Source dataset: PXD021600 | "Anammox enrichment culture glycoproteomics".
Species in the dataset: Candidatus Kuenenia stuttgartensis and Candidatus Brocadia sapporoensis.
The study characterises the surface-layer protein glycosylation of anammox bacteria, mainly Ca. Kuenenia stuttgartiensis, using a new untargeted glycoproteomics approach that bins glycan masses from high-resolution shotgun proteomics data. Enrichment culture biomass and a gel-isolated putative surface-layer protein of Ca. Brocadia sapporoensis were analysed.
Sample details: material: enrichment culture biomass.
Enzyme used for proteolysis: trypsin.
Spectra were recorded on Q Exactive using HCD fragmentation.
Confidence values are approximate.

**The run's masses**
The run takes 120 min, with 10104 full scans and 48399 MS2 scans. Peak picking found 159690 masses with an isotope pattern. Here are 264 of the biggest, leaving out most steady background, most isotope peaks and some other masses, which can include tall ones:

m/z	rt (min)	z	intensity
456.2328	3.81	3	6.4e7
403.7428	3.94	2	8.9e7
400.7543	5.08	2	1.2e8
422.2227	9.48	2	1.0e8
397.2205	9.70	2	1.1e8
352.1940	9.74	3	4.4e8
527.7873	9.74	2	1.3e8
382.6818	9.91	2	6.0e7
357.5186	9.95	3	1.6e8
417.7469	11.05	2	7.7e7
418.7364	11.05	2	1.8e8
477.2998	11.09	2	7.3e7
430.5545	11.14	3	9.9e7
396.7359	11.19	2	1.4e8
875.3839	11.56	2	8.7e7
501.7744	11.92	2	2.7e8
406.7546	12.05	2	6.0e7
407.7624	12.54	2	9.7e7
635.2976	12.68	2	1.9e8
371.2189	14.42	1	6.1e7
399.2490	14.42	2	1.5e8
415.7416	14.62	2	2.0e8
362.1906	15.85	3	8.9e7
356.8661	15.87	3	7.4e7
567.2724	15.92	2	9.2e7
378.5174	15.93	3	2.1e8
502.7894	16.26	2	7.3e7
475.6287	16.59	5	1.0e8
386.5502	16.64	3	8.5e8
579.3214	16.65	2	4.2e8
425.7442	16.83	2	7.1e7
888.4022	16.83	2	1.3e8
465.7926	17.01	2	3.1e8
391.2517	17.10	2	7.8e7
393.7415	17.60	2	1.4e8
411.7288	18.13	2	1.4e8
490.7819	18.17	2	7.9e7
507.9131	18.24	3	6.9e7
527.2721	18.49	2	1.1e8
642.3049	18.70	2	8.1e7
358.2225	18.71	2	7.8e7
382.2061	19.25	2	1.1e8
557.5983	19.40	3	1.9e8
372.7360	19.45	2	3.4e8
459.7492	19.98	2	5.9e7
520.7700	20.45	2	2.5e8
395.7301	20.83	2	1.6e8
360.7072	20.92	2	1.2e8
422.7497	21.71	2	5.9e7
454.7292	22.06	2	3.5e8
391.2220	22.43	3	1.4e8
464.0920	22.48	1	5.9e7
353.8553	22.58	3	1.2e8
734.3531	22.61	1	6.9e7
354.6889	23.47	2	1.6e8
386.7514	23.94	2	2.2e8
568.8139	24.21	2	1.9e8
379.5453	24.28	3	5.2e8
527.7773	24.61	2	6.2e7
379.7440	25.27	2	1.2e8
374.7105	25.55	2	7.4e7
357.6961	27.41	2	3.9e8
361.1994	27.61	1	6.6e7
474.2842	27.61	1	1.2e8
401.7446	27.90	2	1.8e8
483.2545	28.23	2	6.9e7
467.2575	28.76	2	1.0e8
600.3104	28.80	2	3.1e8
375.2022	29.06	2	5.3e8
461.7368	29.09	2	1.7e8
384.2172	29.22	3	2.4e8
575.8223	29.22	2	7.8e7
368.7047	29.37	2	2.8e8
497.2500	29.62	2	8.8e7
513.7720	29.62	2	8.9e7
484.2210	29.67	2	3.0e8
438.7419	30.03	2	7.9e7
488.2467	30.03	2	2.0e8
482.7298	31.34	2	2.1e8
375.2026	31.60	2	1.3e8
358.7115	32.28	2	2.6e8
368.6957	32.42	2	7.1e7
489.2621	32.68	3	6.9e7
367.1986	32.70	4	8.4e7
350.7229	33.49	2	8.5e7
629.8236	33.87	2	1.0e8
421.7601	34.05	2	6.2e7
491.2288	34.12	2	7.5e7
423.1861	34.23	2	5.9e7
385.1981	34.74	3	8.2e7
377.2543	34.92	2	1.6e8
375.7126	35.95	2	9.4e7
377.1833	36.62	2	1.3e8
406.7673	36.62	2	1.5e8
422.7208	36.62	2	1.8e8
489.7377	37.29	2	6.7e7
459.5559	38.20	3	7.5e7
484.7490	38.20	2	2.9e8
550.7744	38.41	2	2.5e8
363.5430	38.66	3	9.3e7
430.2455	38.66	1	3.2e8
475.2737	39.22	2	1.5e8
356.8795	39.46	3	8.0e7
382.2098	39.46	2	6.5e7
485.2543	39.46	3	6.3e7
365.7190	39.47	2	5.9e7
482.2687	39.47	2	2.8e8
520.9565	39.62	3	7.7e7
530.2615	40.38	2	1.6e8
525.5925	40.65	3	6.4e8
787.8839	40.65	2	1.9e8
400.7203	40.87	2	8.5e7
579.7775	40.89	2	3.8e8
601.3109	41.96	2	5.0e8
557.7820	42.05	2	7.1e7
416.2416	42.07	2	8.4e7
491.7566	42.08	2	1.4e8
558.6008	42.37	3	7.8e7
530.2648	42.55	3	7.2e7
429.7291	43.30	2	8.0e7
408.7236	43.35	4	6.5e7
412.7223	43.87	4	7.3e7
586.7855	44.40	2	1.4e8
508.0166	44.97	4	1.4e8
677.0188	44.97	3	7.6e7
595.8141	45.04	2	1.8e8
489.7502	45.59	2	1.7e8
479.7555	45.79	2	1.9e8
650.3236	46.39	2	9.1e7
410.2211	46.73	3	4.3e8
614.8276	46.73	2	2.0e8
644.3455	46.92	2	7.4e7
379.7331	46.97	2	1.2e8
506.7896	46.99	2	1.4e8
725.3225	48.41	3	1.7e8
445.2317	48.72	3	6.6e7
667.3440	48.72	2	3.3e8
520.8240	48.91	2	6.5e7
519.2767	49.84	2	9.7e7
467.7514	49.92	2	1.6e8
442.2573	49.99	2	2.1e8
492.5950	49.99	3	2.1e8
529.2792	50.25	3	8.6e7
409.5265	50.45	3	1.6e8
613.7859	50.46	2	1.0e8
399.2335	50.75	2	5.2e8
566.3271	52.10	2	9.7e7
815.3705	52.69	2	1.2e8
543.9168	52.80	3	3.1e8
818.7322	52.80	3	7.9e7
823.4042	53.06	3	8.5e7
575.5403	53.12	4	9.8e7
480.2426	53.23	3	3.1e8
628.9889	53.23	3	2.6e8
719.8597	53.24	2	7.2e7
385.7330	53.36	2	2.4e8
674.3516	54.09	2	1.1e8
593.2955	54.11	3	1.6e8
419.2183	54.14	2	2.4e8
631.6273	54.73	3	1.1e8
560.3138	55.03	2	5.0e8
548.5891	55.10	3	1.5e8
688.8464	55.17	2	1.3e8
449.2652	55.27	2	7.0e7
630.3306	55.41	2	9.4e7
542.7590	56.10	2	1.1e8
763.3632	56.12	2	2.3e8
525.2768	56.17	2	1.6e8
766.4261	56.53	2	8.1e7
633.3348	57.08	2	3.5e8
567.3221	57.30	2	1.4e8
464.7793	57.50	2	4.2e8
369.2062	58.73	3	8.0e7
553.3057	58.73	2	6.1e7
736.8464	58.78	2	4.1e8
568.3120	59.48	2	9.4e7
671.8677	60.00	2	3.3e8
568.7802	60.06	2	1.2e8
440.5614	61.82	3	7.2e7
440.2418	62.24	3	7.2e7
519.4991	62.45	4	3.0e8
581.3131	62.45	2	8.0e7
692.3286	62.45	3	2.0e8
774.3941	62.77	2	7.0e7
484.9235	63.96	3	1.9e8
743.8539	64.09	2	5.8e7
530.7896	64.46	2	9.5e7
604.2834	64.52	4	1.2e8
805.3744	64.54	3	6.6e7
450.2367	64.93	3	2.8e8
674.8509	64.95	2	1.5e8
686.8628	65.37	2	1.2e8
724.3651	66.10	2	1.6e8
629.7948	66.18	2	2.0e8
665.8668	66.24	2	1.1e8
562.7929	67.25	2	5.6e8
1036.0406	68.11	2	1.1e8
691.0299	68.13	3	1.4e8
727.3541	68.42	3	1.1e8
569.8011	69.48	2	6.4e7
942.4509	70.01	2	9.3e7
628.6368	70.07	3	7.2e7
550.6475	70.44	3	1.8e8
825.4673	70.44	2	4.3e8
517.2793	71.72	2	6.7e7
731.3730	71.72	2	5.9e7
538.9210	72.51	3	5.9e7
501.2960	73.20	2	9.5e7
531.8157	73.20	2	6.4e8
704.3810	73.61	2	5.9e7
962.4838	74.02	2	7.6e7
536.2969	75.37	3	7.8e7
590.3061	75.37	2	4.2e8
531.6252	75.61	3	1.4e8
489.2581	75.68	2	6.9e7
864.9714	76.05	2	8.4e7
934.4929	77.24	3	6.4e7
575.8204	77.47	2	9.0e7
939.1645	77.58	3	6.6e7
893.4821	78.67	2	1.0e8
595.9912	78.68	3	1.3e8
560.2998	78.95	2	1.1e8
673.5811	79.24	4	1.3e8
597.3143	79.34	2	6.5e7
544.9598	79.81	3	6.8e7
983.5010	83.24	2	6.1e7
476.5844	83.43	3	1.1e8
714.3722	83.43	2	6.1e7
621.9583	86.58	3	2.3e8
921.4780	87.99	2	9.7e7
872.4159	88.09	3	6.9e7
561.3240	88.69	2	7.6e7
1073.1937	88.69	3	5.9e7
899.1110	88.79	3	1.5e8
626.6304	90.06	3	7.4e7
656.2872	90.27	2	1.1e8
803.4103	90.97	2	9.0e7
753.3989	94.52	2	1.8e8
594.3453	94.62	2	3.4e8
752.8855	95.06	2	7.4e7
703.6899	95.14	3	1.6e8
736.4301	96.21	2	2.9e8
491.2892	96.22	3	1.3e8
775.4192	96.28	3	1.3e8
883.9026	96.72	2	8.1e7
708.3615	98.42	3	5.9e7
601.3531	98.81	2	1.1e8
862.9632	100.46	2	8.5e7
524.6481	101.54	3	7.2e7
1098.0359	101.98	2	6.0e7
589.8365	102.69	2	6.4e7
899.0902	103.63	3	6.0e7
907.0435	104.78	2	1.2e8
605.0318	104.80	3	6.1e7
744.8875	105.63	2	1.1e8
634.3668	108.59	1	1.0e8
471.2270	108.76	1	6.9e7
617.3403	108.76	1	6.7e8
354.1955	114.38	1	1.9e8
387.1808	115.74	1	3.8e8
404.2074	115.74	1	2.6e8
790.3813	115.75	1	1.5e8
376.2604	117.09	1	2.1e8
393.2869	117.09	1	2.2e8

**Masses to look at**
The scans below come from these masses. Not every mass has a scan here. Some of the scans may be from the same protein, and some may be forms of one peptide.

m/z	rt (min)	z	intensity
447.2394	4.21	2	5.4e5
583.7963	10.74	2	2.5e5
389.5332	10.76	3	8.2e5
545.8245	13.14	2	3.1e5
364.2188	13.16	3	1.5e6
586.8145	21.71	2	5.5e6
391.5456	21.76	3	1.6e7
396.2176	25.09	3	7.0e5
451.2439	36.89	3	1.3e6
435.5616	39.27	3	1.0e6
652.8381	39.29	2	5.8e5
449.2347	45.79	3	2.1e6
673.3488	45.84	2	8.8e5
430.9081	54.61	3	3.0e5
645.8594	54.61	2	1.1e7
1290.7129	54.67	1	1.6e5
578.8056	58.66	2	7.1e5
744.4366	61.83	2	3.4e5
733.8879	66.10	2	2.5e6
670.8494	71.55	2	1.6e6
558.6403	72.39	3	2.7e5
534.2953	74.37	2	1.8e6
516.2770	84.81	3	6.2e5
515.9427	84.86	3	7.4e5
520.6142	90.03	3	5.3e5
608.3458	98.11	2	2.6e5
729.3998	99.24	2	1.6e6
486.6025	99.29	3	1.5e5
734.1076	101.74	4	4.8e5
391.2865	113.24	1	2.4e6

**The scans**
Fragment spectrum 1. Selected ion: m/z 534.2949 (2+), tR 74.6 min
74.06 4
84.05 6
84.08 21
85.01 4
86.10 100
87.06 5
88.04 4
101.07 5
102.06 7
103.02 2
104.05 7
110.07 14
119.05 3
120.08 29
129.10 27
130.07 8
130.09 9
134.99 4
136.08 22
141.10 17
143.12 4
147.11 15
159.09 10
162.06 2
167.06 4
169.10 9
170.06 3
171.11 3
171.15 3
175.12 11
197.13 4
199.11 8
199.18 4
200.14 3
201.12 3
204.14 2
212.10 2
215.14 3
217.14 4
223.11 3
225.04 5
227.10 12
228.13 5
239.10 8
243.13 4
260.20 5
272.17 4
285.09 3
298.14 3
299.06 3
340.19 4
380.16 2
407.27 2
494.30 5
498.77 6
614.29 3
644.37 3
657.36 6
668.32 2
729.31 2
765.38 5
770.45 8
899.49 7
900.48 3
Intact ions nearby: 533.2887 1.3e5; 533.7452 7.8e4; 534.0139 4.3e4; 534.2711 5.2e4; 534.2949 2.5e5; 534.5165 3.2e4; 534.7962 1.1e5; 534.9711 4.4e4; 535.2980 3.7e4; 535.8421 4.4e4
Fragment assignments: imm(E-18) (84.05), imm(K-17) (84.08), imm(L/I) (86.10), imm(E) (102.06), imm(F) (120.08), y1-18 (129.10), y1-17 (130.09), imm(Y) (136.08), a2 (141.10), y1 (147.11), b2 (169.10), PE-28 internal (199.11), PE internal (227.10), y2 (260.20), b3 (298.14), PEL internal (340.19), y3 (407.27), y4 (494.30), y8^2 (498.77), y5 (657.36), y6 (770.45), y7 (899.49)
First choice: APELYSFLK, very strong

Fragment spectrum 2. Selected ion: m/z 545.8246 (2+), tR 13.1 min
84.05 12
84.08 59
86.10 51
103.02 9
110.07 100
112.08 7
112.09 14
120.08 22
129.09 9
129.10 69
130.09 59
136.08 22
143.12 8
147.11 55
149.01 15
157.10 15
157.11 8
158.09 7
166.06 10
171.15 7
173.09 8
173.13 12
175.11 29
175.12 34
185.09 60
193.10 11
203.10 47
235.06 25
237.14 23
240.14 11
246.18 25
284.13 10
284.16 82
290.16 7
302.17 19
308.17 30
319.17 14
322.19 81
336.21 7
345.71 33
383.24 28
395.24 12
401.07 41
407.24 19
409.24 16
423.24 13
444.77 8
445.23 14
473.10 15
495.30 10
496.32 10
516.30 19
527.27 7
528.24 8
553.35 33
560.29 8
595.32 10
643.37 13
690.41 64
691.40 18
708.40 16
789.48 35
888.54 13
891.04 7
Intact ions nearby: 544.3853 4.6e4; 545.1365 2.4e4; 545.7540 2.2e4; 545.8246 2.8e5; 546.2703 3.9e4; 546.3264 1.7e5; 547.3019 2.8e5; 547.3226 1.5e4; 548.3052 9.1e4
Fragment assignments: imm(K-17) (84.08), imm(L/I) (86.10), imm(H) (110.07), y1-18 (129.10), y1-17 (130.09), y1 (147.11), a2 (175.11), b2-18 (185.09), b2 (203.10), VH internal (237.14), y2 (246.18), b3-18 (284.16), b3 (302.17), HGL internal (308.17), VVH internal (336.21), y6^2 (345.71), y3 (383.24), y7^2 (395.24), VHGL internal (407.24), b8^2 (423.24), y8^2 (444.77), y9^2 (495.30), y4 (496.32), y5 (553.35), b6 (595.32), y6 (690.41), b7 (708.40), y7 (789.48), y8 (888.54)
First choice: TTVVHGLHVK, very strong

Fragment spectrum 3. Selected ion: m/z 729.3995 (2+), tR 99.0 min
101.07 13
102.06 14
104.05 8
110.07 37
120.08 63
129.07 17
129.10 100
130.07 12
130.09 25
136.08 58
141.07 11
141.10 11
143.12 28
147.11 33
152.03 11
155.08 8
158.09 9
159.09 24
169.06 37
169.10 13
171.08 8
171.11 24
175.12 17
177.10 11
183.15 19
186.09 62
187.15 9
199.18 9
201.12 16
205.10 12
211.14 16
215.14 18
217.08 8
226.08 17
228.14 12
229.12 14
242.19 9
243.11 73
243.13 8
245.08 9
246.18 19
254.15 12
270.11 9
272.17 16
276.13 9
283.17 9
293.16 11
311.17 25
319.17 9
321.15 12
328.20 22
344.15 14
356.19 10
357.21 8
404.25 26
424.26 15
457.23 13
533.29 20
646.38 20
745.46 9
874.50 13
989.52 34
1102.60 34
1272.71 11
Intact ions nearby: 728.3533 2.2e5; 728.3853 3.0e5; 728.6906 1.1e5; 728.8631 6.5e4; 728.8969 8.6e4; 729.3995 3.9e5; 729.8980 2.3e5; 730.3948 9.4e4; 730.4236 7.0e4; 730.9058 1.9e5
Fragment assignments: imm(Q) (101.07), imm(E) (102.06), y1-18 (129.10), y1-17 (130.09), y1 (147.11), a2 (158.09), b2-17 (169.06), b2 (186.09), b3-17 (226.08), b3 (243.11), y2 (246.18), a4 (328.20), DEV internal (344.15), b4 (356.19), y4 (404.25), LDEV internal (457.23), y5 (533.29), y6 (646.38), y8 (874.50), y9 (989.52), y10 (1102.60), y12 (1272.71)
First choice: GQGLLDEVIESAVK, very strong

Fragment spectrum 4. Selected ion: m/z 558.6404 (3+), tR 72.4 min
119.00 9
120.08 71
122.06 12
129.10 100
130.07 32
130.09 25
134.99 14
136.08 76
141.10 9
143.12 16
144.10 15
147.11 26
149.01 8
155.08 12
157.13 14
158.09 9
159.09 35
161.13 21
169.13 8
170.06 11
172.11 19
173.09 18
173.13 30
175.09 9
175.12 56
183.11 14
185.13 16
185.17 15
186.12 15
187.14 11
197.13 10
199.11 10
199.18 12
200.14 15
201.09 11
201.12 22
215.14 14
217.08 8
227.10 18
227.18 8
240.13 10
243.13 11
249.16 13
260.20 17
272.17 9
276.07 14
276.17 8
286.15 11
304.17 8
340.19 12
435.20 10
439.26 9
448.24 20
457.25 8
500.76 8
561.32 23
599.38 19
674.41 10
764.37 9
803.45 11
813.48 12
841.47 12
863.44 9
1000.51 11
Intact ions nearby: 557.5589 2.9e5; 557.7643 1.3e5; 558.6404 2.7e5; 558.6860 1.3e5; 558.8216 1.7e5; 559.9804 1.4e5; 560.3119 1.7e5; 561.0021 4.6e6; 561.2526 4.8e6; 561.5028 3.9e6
Fragment assignments: y1-17 (158.09), y1 (175.12), b2 (186.12), y4 (448.24), b9^2 (500.76), y5 (561.32), y6 (674.41), y7 (803.45), b9 (1000.51)
First choice: KGRDEITAEILAMAR, very strong

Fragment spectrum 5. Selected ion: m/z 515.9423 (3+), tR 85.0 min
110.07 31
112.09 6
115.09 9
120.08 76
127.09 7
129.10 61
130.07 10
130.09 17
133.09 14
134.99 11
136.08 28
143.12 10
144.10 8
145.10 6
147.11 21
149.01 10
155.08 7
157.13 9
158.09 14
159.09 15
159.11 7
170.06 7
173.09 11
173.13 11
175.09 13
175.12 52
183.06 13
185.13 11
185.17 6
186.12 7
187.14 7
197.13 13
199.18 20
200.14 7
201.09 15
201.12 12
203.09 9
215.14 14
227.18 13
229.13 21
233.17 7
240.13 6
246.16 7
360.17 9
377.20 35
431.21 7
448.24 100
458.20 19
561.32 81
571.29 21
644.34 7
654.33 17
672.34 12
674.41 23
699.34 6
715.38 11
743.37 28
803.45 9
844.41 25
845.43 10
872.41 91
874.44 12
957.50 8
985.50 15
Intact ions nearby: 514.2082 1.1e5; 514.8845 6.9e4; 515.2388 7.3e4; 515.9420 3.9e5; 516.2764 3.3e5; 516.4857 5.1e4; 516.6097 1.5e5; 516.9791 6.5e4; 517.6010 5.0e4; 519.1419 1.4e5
Against scan 4, the neutral mass is about 128.09 Da lighter. Recurring here: scan 4's y1, y4, y5, y6 and y7. Moved by the same mass: scan 4's b9 to 872.41 (b8 here).
Fragment assignments: imm(R-17) (112.09), TA-28 internal (145.10), TA-18 internal (155.08), LA-28 internal (157.13), y1-17 (158.09), TA internal (173.09), y1 (175.12), LA internal (185.13), IT-28 internal (187.14), IT-18 internal (197.13), IL-28 internal (199.18), AE internal (201.09), AM internal (203.09), IT internal (215.14), IL internal (227.18), y2-17 (229.13), y2 (246.16), y3-17 (360.17), y3 (377.20), y4-17 (431.21), y4 (448.24), b4 (458.20), y5 (561.32), b5 (571.29), a6 (644.34), b6-18 (654.33), b6 (672.34), y6 (674.41), a7 (715.38), b7 (743.37), y7 (803.45), b8 (872.41), a9 (957.50), b9 (985.50)
First choice: GRDEITAEILAMAR, very strong

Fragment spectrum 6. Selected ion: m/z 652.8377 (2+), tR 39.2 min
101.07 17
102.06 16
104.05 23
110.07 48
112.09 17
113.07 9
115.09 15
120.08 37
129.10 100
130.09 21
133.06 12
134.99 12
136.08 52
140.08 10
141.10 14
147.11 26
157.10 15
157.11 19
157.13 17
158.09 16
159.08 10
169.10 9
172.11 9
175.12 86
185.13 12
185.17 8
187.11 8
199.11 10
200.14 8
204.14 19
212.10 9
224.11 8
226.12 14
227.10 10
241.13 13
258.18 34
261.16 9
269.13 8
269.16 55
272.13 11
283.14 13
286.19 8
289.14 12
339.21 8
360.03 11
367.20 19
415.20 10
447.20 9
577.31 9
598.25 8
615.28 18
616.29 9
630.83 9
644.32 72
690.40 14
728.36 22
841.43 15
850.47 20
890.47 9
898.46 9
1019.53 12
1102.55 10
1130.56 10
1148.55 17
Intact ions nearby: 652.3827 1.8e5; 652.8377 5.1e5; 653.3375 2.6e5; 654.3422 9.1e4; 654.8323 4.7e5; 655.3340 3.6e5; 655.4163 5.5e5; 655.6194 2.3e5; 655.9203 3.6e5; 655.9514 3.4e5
Fragment assignments: imm(E) (102.06), imm(M) (104.05), imm(R-17) (112.09), y1-18 (157.11), y1-17 (158.09), y1 (175.12), b2-17 (269.13), y2-17 (289.14), b3 (415.20), y4-17 (447.20), y5 (577.31), b5-17 (598.25), b5 (615.28), precursor-17^2 (644.32), y6 (690.40), b6 (728.36), b7 (841.43), y8 (890.47), b8 (898.46), y9 (1019.53), a10 (1102.55), b10 (1130.56), y10 (1148.55)
First choice: REEAEILGTMR, very strong

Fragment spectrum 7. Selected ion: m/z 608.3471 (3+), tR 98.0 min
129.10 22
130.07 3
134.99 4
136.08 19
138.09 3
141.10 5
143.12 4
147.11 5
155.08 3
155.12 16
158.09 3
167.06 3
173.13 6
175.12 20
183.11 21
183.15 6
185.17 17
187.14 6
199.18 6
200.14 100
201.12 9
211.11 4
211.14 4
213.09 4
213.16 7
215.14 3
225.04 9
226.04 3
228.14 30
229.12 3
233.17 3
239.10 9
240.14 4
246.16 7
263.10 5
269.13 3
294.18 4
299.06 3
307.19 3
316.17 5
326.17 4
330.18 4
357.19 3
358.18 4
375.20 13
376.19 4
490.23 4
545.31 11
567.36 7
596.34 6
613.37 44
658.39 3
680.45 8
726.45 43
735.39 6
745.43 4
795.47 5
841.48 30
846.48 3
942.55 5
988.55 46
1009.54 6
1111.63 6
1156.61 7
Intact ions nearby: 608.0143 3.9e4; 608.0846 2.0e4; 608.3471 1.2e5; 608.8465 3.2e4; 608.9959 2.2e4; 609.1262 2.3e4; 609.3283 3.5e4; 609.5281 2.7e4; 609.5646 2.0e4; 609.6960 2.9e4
Fragment assignments: imm(Y) (136.08), y1-17 (158.09), y1 (175.12), a2 (185.17), b2 (213.16), y2 (246.16), y3-18 (357.19), y3-17 (358.18), y3 (375.20), y5 (545.31), y6 (658.39), y7 (745.43), b7-18 (795.47), y8 (846.48), y9 (1009.54), y10 (1156.61)
First choice: IVDPLKFYTSLGIEAR with an M+1 precursor, very strong

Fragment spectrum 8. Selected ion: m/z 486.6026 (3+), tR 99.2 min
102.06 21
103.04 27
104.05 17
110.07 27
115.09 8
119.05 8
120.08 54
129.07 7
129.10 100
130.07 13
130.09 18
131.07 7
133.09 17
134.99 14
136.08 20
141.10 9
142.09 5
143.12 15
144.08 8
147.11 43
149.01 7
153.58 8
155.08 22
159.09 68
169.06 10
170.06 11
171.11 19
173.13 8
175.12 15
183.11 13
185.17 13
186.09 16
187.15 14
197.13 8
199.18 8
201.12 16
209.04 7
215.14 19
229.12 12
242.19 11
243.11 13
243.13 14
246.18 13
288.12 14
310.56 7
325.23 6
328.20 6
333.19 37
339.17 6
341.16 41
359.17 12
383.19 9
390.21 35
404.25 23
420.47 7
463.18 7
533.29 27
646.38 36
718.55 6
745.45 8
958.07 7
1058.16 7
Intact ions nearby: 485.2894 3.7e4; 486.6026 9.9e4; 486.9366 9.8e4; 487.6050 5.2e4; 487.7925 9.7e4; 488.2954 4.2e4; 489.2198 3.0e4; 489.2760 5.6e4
Same neutral mass as scan 3, in a different charge state and at about the same time. The peaks in common include that scan's b2, b3, y1, y2, y4, y5 and y6.
Fragment assignments: imm(E) (102.06), y1-18 (129.10), y1-17 (130.09), y1 (147.11), b2-17 (169.06), b2 (186.09), b3 (243.11), y2 (246.18), y4 (404.25), y5 (533.29), y6 (646.38), y7 (745.45)
First choice: GQGLLDEVIESAVK, very strong

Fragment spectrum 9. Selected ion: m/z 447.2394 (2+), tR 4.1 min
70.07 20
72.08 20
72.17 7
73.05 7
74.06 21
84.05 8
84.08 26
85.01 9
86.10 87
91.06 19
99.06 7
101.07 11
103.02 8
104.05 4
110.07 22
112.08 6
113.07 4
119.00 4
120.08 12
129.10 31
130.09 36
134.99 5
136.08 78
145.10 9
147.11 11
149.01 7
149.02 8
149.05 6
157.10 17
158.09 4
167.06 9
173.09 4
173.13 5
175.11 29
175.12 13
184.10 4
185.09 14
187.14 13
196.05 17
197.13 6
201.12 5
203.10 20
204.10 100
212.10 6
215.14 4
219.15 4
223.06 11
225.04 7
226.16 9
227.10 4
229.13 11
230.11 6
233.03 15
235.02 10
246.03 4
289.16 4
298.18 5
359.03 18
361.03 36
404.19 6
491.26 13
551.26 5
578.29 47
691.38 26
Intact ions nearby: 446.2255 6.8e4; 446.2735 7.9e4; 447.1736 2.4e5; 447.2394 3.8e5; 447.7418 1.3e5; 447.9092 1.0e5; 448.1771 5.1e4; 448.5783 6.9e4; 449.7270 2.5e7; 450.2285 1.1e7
Fragment assignments: a1 (74.06), imm(Q-17) (84.05), imm(L/I) (86.10), imm(Q) (101.07), y1-17 (158.09), a2 (175.11), y1 (175.12), b2-18 (185.09), b2 (203.10), b3-18 (298.18), y4 (491.26), y5 (578.29), y6 (691.38)
First choice: TTISSQTR, strong

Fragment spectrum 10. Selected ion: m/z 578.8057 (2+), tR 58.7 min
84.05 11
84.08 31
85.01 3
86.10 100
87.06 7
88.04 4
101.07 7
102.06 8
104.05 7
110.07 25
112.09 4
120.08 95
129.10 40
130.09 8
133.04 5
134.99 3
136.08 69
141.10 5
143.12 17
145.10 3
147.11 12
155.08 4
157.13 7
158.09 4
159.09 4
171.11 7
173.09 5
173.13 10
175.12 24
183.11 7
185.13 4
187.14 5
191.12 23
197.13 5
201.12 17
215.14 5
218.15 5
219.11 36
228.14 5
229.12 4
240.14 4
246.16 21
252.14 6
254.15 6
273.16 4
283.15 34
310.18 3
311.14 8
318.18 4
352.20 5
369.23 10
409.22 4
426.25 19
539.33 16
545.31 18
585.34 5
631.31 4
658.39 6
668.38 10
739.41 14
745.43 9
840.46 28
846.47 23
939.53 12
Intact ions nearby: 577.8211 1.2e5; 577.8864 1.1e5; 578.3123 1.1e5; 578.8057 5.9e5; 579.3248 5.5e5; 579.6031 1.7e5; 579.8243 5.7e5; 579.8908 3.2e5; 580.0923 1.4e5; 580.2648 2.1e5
Fragment assignments: imm(E-18) (84.05), imm(L/I) (86.10), imm(E) (102.06), imm(R-17) (112.09), imm(F) (120.08), imm(Y) (136.08), LG-28 internal (143.12), y1-17 (158.09), LG internal (171.11), SL-28 internal (173.13), y1 (175.12), SL-18 internal (183.11), SL internal (201.12), y2 (246.16), y5^2 (273.16), a2 (283.15), b2 (311.14), y5 (545.31), y6 (658.39), y7 (745.43), y8 (846.47)
First choice: FYTSLGIEAR, very strong
Looks chimeric with: FAVTAELGPPR, charge 2, m/z 579.32; its peaks: b2 (219.11), b3 (318.18), y3 (369.23), y4 (426.25), y5 (539.33), y6 (668.38), y7 (739.41), y8 (840.46), y9 (939.53)

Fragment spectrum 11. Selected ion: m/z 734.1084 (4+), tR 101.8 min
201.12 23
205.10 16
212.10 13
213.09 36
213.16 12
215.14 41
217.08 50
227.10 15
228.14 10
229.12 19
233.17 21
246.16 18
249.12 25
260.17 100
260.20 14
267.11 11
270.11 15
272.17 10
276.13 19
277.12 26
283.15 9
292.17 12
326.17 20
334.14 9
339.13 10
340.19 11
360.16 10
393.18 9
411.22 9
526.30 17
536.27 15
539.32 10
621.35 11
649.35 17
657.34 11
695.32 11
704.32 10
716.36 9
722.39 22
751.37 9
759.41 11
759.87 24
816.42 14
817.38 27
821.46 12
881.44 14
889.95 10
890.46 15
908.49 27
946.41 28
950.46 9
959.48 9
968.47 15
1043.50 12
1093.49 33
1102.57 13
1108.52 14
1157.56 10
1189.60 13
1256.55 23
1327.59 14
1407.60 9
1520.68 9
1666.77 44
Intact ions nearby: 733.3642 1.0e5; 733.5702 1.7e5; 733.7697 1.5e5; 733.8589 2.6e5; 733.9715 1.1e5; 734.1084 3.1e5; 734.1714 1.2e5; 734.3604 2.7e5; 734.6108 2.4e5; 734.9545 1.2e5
Fragment assignments: y2 (260.20), b3 (276.13), GFE internal (334.14), PEL internal (340.19), PELA internal (411.22), y4 (526.30), y5 (657.34), y6 (817.38), y7 (946.41), y17^2 (1043.50), y8 (1093.49), y19^2 (1157.56), y9 (1256.55), y10 (1327.59), y13 (1666.77)
First choice: AGFETLVEAGYKPELAYFEC(+57.02)MHELK with an M+1 precursor, very strong

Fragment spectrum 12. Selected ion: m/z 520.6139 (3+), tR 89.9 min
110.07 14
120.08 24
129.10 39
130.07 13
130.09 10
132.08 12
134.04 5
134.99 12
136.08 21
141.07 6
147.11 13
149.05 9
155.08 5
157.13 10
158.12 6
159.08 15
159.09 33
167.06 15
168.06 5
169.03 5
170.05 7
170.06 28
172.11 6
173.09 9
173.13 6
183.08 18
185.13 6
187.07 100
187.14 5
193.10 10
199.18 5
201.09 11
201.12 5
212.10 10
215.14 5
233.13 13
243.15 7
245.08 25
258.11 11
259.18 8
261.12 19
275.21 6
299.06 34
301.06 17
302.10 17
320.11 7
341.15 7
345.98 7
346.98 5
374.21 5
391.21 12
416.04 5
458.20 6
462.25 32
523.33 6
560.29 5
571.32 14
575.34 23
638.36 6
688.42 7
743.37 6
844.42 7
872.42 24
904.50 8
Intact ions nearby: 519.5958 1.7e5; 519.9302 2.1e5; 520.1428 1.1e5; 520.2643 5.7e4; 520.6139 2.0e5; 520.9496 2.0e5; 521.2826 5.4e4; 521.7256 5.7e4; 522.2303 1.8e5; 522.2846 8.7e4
Fragment assignments: y1-17 (172.11), y2-17 (243.15), y3 (391.21), b4 (458.20), y4 (462.25), y5 (575.34), y6 (688.42), b7 (743.37), a8 (844.42), b8 (872.42)
First choice: GRDEITAEILAMAR(+14.02), weak

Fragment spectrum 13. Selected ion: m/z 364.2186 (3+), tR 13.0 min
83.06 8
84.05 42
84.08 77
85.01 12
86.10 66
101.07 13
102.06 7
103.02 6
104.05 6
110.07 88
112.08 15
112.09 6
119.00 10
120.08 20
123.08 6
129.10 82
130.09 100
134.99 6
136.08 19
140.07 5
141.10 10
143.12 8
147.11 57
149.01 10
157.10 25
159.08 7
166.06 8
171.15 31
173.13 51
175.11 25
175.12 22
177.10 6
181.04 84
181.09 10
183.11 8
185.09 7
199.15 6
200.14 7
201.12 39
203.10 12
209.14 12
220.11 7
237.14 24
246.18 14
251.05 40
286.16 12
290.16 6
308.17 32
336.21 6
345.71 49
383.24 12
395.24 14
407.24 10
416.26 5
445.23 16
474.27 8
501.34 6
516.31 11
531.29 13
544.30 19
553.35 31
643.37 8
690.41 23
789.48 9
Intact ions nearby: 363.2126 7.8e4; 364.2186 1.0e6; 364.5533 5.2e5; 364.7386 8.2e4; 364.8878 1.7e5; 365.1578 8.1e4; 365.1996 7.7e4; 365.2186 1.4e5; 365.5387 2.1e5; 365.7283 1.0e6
Same neutral mass as scan 2, at another charge and at about the same time. Shared peaks include scan 2's y1, y2, y3, y5, y6, y6^2, y7 and y7^2.
Fragment assignments: imm(K-17) (84.08), imm(L/I) (86.10), imm(H) (110.07), y1-18 (129.10), y1-17 (130.09), y1 (147.11), a2 (175.11), b2-18 (185.09), b2 (203.10), y2 (246.18), HGL internal (308.17), VVH internal (336.21), y6^2 (345.71), y3 (383.24), y7^2 (395.24), VHGL internal (407.24), HGLH internal (445.23), y5 (553.35), y6 (690.41), y7 (789.48)
First choice: TTVVHGLHVK, very strong

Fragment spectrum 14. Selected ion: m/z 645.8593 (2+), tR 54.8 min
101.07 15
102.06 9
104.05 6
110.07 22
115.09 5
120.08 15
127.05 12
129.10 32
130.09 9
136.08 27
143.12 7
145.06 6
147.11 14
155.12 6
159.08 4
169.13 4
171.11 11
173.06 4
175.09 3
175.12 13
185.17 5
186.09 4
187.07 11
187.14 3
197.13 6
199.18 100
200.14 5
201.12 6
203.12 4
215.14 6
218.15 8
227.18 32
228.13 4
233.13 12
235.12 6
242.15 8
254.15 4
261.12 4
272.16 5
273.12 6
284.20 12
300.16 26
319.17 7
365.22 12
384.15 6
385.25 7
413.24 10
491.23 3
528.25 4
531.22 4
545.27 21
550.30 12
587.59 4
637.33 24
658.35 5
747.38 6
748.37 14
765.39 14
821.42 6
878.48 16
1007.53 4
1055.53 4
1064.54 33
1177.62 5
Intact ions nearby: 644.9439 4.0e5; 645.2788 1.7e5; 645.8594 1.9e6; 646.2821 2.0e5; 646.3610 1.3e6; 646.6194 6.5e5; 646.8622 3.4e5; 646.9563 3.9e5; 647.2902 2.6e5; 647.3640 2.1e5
Fragment assignments: imm(Q) (101.07), imm(E) (102.06), imm(F) (120.08), SG-18 internal (127.05), y1-18 (129.10), y1-17 (130.09), LG-28 internal (143.12), SG internal (145.06), y1 (147.11), GE-28 internal (159.08), LG internal (171.11), GQ internal (186.09), GE internal (187.07), a2 (199.18), y2-18 (200.14), y2-17 (201.12), y2 (218.15), b2 (227.18), IQ internal (242.15), b3 (284.20), LGE internal (300.16), y3 (365.22), a4 (385.25), b4 (413.24), y5 (550.30), y6 (637.33), y7-18 (747.38), y7-17 (748.37), y7 (765.39), y8 (878.48), y9 (1007.53), y10 (1064.54), y11 (1177.62)
First choice: ILGEIQSGQFAK, very strong

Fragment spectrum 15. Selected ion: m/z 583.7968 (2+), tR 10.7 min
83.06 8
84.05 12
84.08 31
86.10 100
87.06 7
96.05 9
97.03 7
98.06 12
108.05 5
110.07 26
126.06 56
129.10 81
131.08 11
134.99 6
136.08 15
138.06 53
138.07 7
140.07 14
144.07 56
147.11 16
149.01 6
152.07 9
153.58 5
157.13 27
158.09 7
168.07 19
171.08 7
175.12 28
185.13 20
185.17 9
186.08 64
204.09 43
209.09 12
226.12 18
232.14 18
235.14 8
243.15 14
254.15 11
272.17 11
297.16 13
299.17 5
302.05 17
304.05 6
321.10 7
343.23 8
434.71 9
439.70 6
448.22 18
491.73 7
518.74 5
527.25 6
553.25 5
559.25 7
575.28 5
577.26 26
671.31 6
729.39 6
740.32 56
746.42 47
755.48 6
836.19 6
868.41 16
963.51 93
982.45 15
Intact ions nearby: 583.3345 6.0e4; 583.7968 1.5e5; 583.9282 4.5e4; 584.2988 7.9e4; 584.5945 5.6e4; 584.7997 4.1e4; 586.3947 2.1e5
Fragment assignments: imm(E-18) (84.05), imm(K-17) (84.08), imm(L/I) (86.10), imm(N) (87.06), imm(Y) (136.08), a2 (157.13), y1-17 (158.09), y1 (175.12), b2 (185.13), y2 (232.14), b3 (299.17), y7^2 (434.71), y4 (448.22), y8^2 (491.73), y9-17^2 (518.74), y9^2 (527.25), y5-18 (559.25), precursor-17^2 (575.28), y5 (577.26), y6 (740.32), y7 (868.41), y8 (982.45)
First choice: IANKYESEGR, very strong

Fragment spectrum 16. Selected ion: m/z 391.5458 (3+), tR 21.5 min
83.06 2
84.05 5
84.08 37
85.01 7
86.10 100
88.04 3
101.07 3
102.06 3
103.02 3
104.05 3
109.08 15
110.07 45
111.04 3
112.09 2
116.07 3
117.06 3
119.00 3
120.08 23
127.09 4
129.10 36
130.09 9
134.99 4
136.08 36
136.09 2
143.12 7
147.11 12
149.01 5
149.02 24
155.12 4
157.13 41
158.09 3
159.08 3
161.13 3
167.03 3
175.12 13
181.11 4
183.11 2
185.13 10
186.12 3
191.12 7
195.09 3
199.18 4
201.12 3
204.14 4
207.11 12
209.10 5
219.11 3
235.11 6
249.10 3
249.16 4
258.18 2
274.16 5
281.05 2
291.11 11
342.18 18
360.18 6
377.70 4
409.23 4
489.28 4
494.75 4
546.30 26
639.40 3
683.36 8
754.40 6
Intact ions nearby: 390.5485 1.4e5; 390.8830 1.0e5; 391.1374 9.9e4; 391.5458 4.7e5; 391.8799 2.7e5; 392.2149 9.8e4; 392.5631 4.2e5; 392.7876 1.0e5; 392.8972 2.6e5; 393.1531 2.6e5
Fragment assignments: imm(L/I) (86.10), imm(H) (110.07), imm(R-17) (112.09), imm(Y) (136.08), a2 (157.13), y1-17 (158.09), GT internal (159.08), y1 (175.12), AH-28 internal (181.11), b2 (185.13), HG internal (195.09), AY-28 internal (207.11), AH internal (209.10), AY internal (235.11), y7^2 (342.18), y8^2 (377.70), y5 (489.28), y10^2 (494.75), y6 (546.30), y7 (683.36), y8 (754.40)
First choice: ALAYAHGVGGTR, very strong

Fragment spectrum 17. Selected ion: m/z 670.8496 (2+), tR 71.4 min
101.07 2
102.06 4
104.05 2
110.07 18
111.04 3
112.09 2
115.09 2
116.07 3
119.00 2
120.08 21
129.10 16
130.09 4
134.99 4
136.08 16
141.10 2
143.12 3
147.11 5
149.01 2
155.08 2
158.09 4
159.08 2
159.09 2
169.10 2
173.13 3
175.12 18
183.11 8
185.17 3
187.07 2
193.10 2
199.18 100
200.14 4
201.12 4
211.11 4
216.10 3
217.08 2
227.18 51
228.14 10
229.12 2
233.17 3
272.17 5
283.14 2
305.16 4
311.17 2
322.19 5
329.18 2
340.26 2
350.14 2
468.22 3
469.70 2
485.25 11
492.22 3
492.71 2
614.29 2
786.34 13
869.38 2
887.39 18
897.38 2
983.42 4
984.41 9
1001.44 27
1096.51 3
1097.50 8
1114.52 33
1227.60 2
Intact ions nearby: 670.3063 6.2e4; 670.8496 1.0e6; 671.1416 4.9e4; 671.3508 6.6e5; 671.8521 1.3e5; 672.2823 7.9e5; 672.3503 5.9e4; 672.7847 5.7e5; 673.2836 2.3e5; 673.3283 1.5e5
Fragment assignments: imm(E) (102.06), imm(R-17) (112.09), imm(F) (120.08), imm(Y) (136.08), y1-17 (158.09), GE-28 internal (159.08), y1 (175.12), GE internal (187.07), a2 (199.18), LN-28 internal (200.14), NT internal (216.10), TD internal (217.08), b2 (227.18), LN internal (228.14), y2-17 (305.16), LNT-18 internal (311.17), y2 (322.19), LNT internal (329.18), b3 (340.26), GEY internal (350.14), y3-17 (468.22), y3 (485.25), y8-18^2 (492.22), y8-17^2 (492.71), y4 (614.29), y6 (786.34), y7-18 (869.38), y7 (887.39), y8-18 (983.42), y8-17 (984.41), y8 (1001.44), y9-18 (1096.51), y9-17 (1097.50), y9 (1114.52), y10 (1227.60)
First choice: LILNTDGEYFR, very strong

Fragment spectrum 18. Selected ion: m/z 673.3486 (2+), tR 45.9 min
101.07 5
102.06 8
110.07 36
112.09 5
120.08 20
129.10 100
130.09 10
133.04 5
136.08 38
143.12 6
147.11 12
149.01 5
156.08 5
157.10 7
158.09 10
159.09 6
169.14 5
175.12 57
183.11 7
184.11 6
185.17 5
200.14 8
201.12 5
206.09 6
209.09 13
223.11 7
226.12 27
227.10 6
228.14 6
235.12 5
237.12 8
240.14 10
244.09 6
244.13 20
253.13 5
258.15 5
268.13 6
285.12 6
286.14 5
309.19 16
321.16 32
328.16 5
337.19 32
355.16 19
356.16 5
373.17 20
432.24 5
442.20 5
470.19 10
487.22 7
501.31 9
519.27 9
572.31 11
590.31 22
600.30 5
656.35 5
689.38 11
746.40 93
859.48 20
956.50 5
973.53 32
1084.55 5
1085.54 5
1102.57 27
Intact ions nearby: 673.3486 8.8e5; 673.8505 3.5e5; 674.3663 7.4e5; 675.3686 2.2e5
Fragment assignments: imm(E) (102.06), imm(R-17) (112.09), GV-28 internal (129.10), GV internal (157.10), y1-17 (158.09), imm(W) (159.09), y1 (175.12), NI-28 internal (200.14), b2-18 (226.12), b2-17 (227.10), NI internal (228.14), KE-18 internal (240.14), EN internal (244.09), b2 (244.13), KE internal (258.15), b3-18 (355.16), b3 (373.17), y3 (432.24), b4-17 (470.19), b4 (487.22), y4 (519.27), a5 (572.31), y5 (590.31), b5 (600.30), y6 (689.38), y7 (746.40), y8 (859.48), y9-17 (956.50), y9 (973.53), y10-18 (1084.55), y10-17 (1085.54), y10 (1102.57)
First choice: DKENIGVASWAR, very strong

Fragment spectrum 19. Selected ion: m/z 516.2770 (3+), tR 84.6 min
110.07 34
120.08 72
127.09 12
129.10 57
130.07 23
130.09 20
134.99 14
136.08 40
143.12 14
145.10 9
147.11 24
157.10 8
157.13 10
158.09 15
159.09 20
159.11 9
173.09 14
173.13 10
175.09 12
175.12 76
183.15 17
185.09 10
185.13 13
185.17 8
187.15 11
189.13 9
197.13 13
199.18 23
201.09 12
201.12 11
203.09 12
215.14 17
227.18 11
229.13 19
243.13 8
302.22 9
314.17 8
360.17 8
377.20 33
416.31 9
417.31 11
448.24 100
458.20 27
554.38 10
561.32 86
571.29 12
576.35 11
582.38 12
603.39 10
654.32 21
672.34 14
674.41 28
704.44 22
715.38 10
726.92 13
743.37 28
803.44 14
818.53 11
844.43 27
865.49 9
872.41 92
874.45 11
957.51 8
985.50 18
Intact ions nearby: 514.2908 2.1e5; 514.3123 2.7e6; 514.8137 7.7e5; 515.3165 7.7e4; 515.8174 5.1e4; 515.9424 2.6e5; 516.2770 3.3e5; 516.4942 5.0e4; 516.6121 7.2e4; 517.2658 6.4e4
Fragment assignments: TA-28 internal (145.10), LA-28 internal (157.13), y1-17 (158.09), TA internal (173.09), AM-28 internal (175.09), y1 (175.12), LA internal (185.13), IT-28 internal (187.15), IT-18 internal (197.13), IL-28 internal (199.18), AE internal (201.09), AM internal (203.09), IT internal (215.14), IL internal (227.18), y2-17 (229.13), EI internal (243.13), AEI internal (314.17), y3-17 (360.17), y3 (377.20), y4 (448.24), b4 (458.20), y5 (561.32), b5 (571.29), b6-18 (654.32), b6 (672.34), y6 (674.41), b7 (743.37), y7 (803.44), a8 (844.43), b8 (872.41), a9 (957.51), b9 (985.50)
First choice: GRDEITAEILAMAR with an M+1 precursor, very strong

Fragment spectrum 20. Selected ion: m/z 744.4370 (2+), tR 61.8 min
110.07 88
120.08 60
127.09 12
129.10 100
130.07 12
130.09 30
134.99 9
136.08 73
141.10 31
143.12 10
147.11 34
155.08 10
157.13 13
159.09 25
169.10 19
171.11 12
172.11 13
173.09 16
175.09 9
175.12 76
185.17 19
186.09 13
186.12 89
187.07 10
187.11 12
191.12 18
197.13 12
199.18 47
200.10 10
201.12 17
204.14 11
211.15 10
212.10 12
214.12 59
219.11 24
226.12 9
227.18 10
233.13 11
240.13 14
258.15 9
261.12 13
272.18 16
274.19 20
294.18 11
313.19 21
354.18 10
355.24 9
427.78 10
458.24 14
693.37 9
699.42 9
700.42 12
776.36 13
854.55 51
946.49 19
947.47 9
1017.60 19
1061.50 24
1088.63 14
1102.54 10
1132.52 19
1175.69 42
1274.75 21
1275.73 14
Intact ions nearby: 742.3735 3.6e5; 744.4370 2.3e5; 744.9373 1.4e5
Fragment assignments: imm(Y) (136.08), y1 (175.12), a2 (186.12), b2 (214.12), VSA-18 internal (240.13), VSA internal (258.15), b3 (313.19), y7^2 (427.78), y7 (854.55), y10 (1175.69), y11 (1274.75)
First choice: NVVSAYPLKEVLR, very strong

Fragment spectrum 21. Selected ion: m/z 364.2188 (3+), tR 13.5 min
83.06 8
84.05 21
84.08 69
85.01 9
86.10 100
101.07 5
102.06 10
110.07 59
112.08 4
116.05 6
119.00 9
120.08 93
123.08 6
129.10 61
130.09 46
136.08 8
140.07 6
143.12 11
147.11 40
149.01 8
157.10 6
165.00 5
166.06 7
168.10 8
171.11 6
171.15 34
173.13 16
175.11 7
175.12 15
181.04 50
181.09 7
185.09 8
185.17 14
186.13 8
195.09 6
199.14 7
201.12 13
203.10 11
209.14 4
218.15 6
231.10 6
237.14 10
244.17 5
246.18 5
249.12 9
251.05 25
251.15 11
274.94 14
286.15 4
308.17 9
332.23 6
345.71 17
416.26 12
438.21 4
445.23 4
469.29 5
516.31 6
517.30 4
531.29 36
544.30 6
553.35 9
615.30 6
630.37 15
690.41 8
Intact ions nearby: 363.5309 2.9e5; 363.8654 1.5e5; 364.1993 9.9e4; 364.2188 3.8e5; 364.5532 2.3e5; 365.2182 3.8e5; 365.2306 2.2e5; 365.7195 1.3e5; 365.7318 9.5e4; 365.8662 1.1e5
Same neutral mass as scan 2, in a different charge state and at about the same time. Recurring here: that scan's b2, y1, y2, y5, y6 and y6^2.
Fragment assignments: imm(K-17) (84.08), imm(L/I) (86.10), imm(H) (110.07), y1-18 (129.10), y1-17 (130.09), y1 (147.11), a2 (175.11), b2-18 (185.09), b2 (203.10), y2 (246.18), HGL internal (308.17), y6^2 (345.71), HGLH internal (445.23), y5 (553.35), y6 (690.41)
First choice: TTVVHGLHVK, very strong

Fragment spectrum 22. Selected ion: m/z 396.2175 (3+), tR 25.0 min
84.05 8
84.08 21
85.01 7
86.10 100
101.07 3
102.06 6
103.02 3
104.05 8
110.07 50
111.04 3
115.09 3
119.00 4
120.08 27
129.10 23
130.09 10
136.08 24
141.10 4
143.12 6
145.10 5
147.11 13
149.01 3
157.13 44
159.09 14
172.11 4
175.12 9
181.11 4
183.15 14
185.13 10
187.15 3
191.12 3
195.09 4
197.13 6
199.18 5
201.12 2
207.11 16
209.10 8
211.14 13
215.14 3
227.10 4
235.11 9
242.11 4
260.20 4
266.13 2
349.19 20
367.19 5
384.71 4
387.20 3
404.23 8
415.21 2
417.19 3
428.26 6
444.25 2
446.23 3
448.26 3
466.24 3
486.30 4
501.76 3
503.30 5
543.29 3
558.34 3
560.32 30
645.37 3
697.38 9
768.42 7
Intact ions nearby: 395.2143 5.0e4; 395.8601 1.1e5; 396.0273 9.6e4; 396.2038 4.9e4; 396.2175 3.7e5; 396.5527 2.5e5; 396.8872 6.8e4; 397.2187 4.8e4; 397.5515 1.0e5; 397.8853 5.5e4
Compared with scan 16, this peptide measures about 14.02 Da heavier. Recurring here: scan 16's b2. Shifted by that mass, divided by the ion's charge: that scan's y5 to 503.30, y6 to 560.32, y7 to 697.38, y7^2 to 349.19, y8 to 768.42.
Fragment assignments: imm(L/I) (86.10), imm(H) (110.07), imm(Y) (136.08), a2 (157.13), y1-17 (172.11), AH-28 internal (181.11), b2 (185.13), HG internal (195.09), AY-28 internal (207.11), AH internal (209.10), AY internal (235.11), AHG internal (266.13), y7^2 (349.19), y8^2 (384.71), y4 (404.23), y9^2 (466.24), y10^2 (501.76), y5 (503.30), y6-17 (543.29), y6 (560.32), y7 (697.38), y8 (768.42)
First choice: ALAYAHGVGGTR(+14.02), moderate

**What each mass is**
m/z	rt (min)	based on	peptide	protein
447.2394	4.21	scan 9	TTISSQTR	Protein HflC (Q1PW92)
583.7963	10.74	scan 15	IANKYESEGR	Protein HflC (Q1PW92)
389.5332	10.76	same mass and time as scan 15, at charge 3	IANKYESEGR	Protein HflC (Q1PW92)
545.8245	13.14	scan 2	TTVVHGLHVK	Protein HflC (Q1PW92)
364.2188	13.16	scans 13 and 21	TTVVHGLHVK	Protein HflC (Q1PW92)
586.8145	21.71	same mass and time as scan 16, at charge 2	ALAYAHGVGGTR	ilvC
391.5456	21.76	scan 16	ALAYAHGVGGTR	ilvC
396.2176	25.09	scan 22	ALAYAHGVGGTR(+14.02) (uncertain)	ilvC, if the peptide is right
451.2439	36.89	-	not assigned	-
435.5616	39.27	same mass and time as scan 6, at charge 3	REEAEILGTMR	Protein HflC (Q1PW92)
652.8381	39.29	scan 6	REEAEILGTMR	Protein HflC (Q1PW92)
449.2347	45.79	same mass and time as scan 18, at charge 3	DKENIGVASWAR	Protein HflC (Q1PW92)
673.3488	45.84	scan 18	DKENIGVASWAR	Protein HflC (Q1PW92)
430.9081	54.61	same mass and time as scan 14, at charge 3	ILGEIQSGQFAK	ilvC
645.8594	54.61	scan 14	ILGEIQSGQFAK	ilvC
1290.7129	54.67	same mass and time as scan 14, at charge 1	ILGEIQSGQFAK	ilvC
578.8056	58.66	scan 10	FYTSLGIEAR	Protein HflC (Q1PW92)
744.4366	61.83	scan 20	NVVSAYPLKEVLR	Protein HflC (Q1PW92)
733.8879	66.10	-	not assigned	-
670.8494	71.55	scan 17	LILNTDGEYFR	Protein HflC (Q1PW92)
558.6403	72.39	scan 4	KGRDEITAEILAMAR	Protein HflC (Q1PW92)
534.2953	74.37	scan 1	APELYSFLK	Protein HflC (Q1PW92)
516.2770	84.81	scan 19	GRDEITAEILAMAR with an M+1 precursor	Protein HflC (Q1PW92)
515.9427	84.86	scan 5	GRDEITAEILAMAR	Protein HflC (Q1PW92)
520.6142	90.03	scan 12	GRDEITAEILAMAR(+14.02) (only a guess)	Protein HflC (Q1PW92), if the peptide is right
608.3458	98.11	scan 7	IVDPLKFYTSLGIEAR with an M+1 precursor	Protein HflC (Q1PW92)
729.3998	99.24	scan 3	GQGLLDEVIESAVK	Protein HflC (Q1PW92)
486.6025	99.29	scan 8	GQGLLDEVIESAVK	Protein HflC (Q1PW92)
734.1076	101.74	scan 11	AGFETLVEAGYKPELAYFEC(+57.02)MHELK with an M+1 precursor	ilvC
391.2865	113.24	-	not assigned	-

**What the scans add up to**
- Scans 1, 2, 3, 4, 5, 6, 7, 8, 9, 10, 13, 15, 17, 18, 19, 20 and 21: 13 peptides of Protein HflC (KSMBR1_2413, Q1PW92, Kuenenia stuttgartiensis). These scans cover residues 43-52, 80-91, 94-136, 162-176, 216-236, 272-280 and 287-305 of its 323 residues. Scan 12 may belong here too.
- Scans 11, 14 and 16: 3 peptides of Ketol-acid reductoisomerase (NADP(+)) (ilvC, Q1PW68, Kuenenia stuttgartiensis). These scans cover residues 165-176, 209-233 and 278-289 of its 334 residues. Scan 22 may belong here too.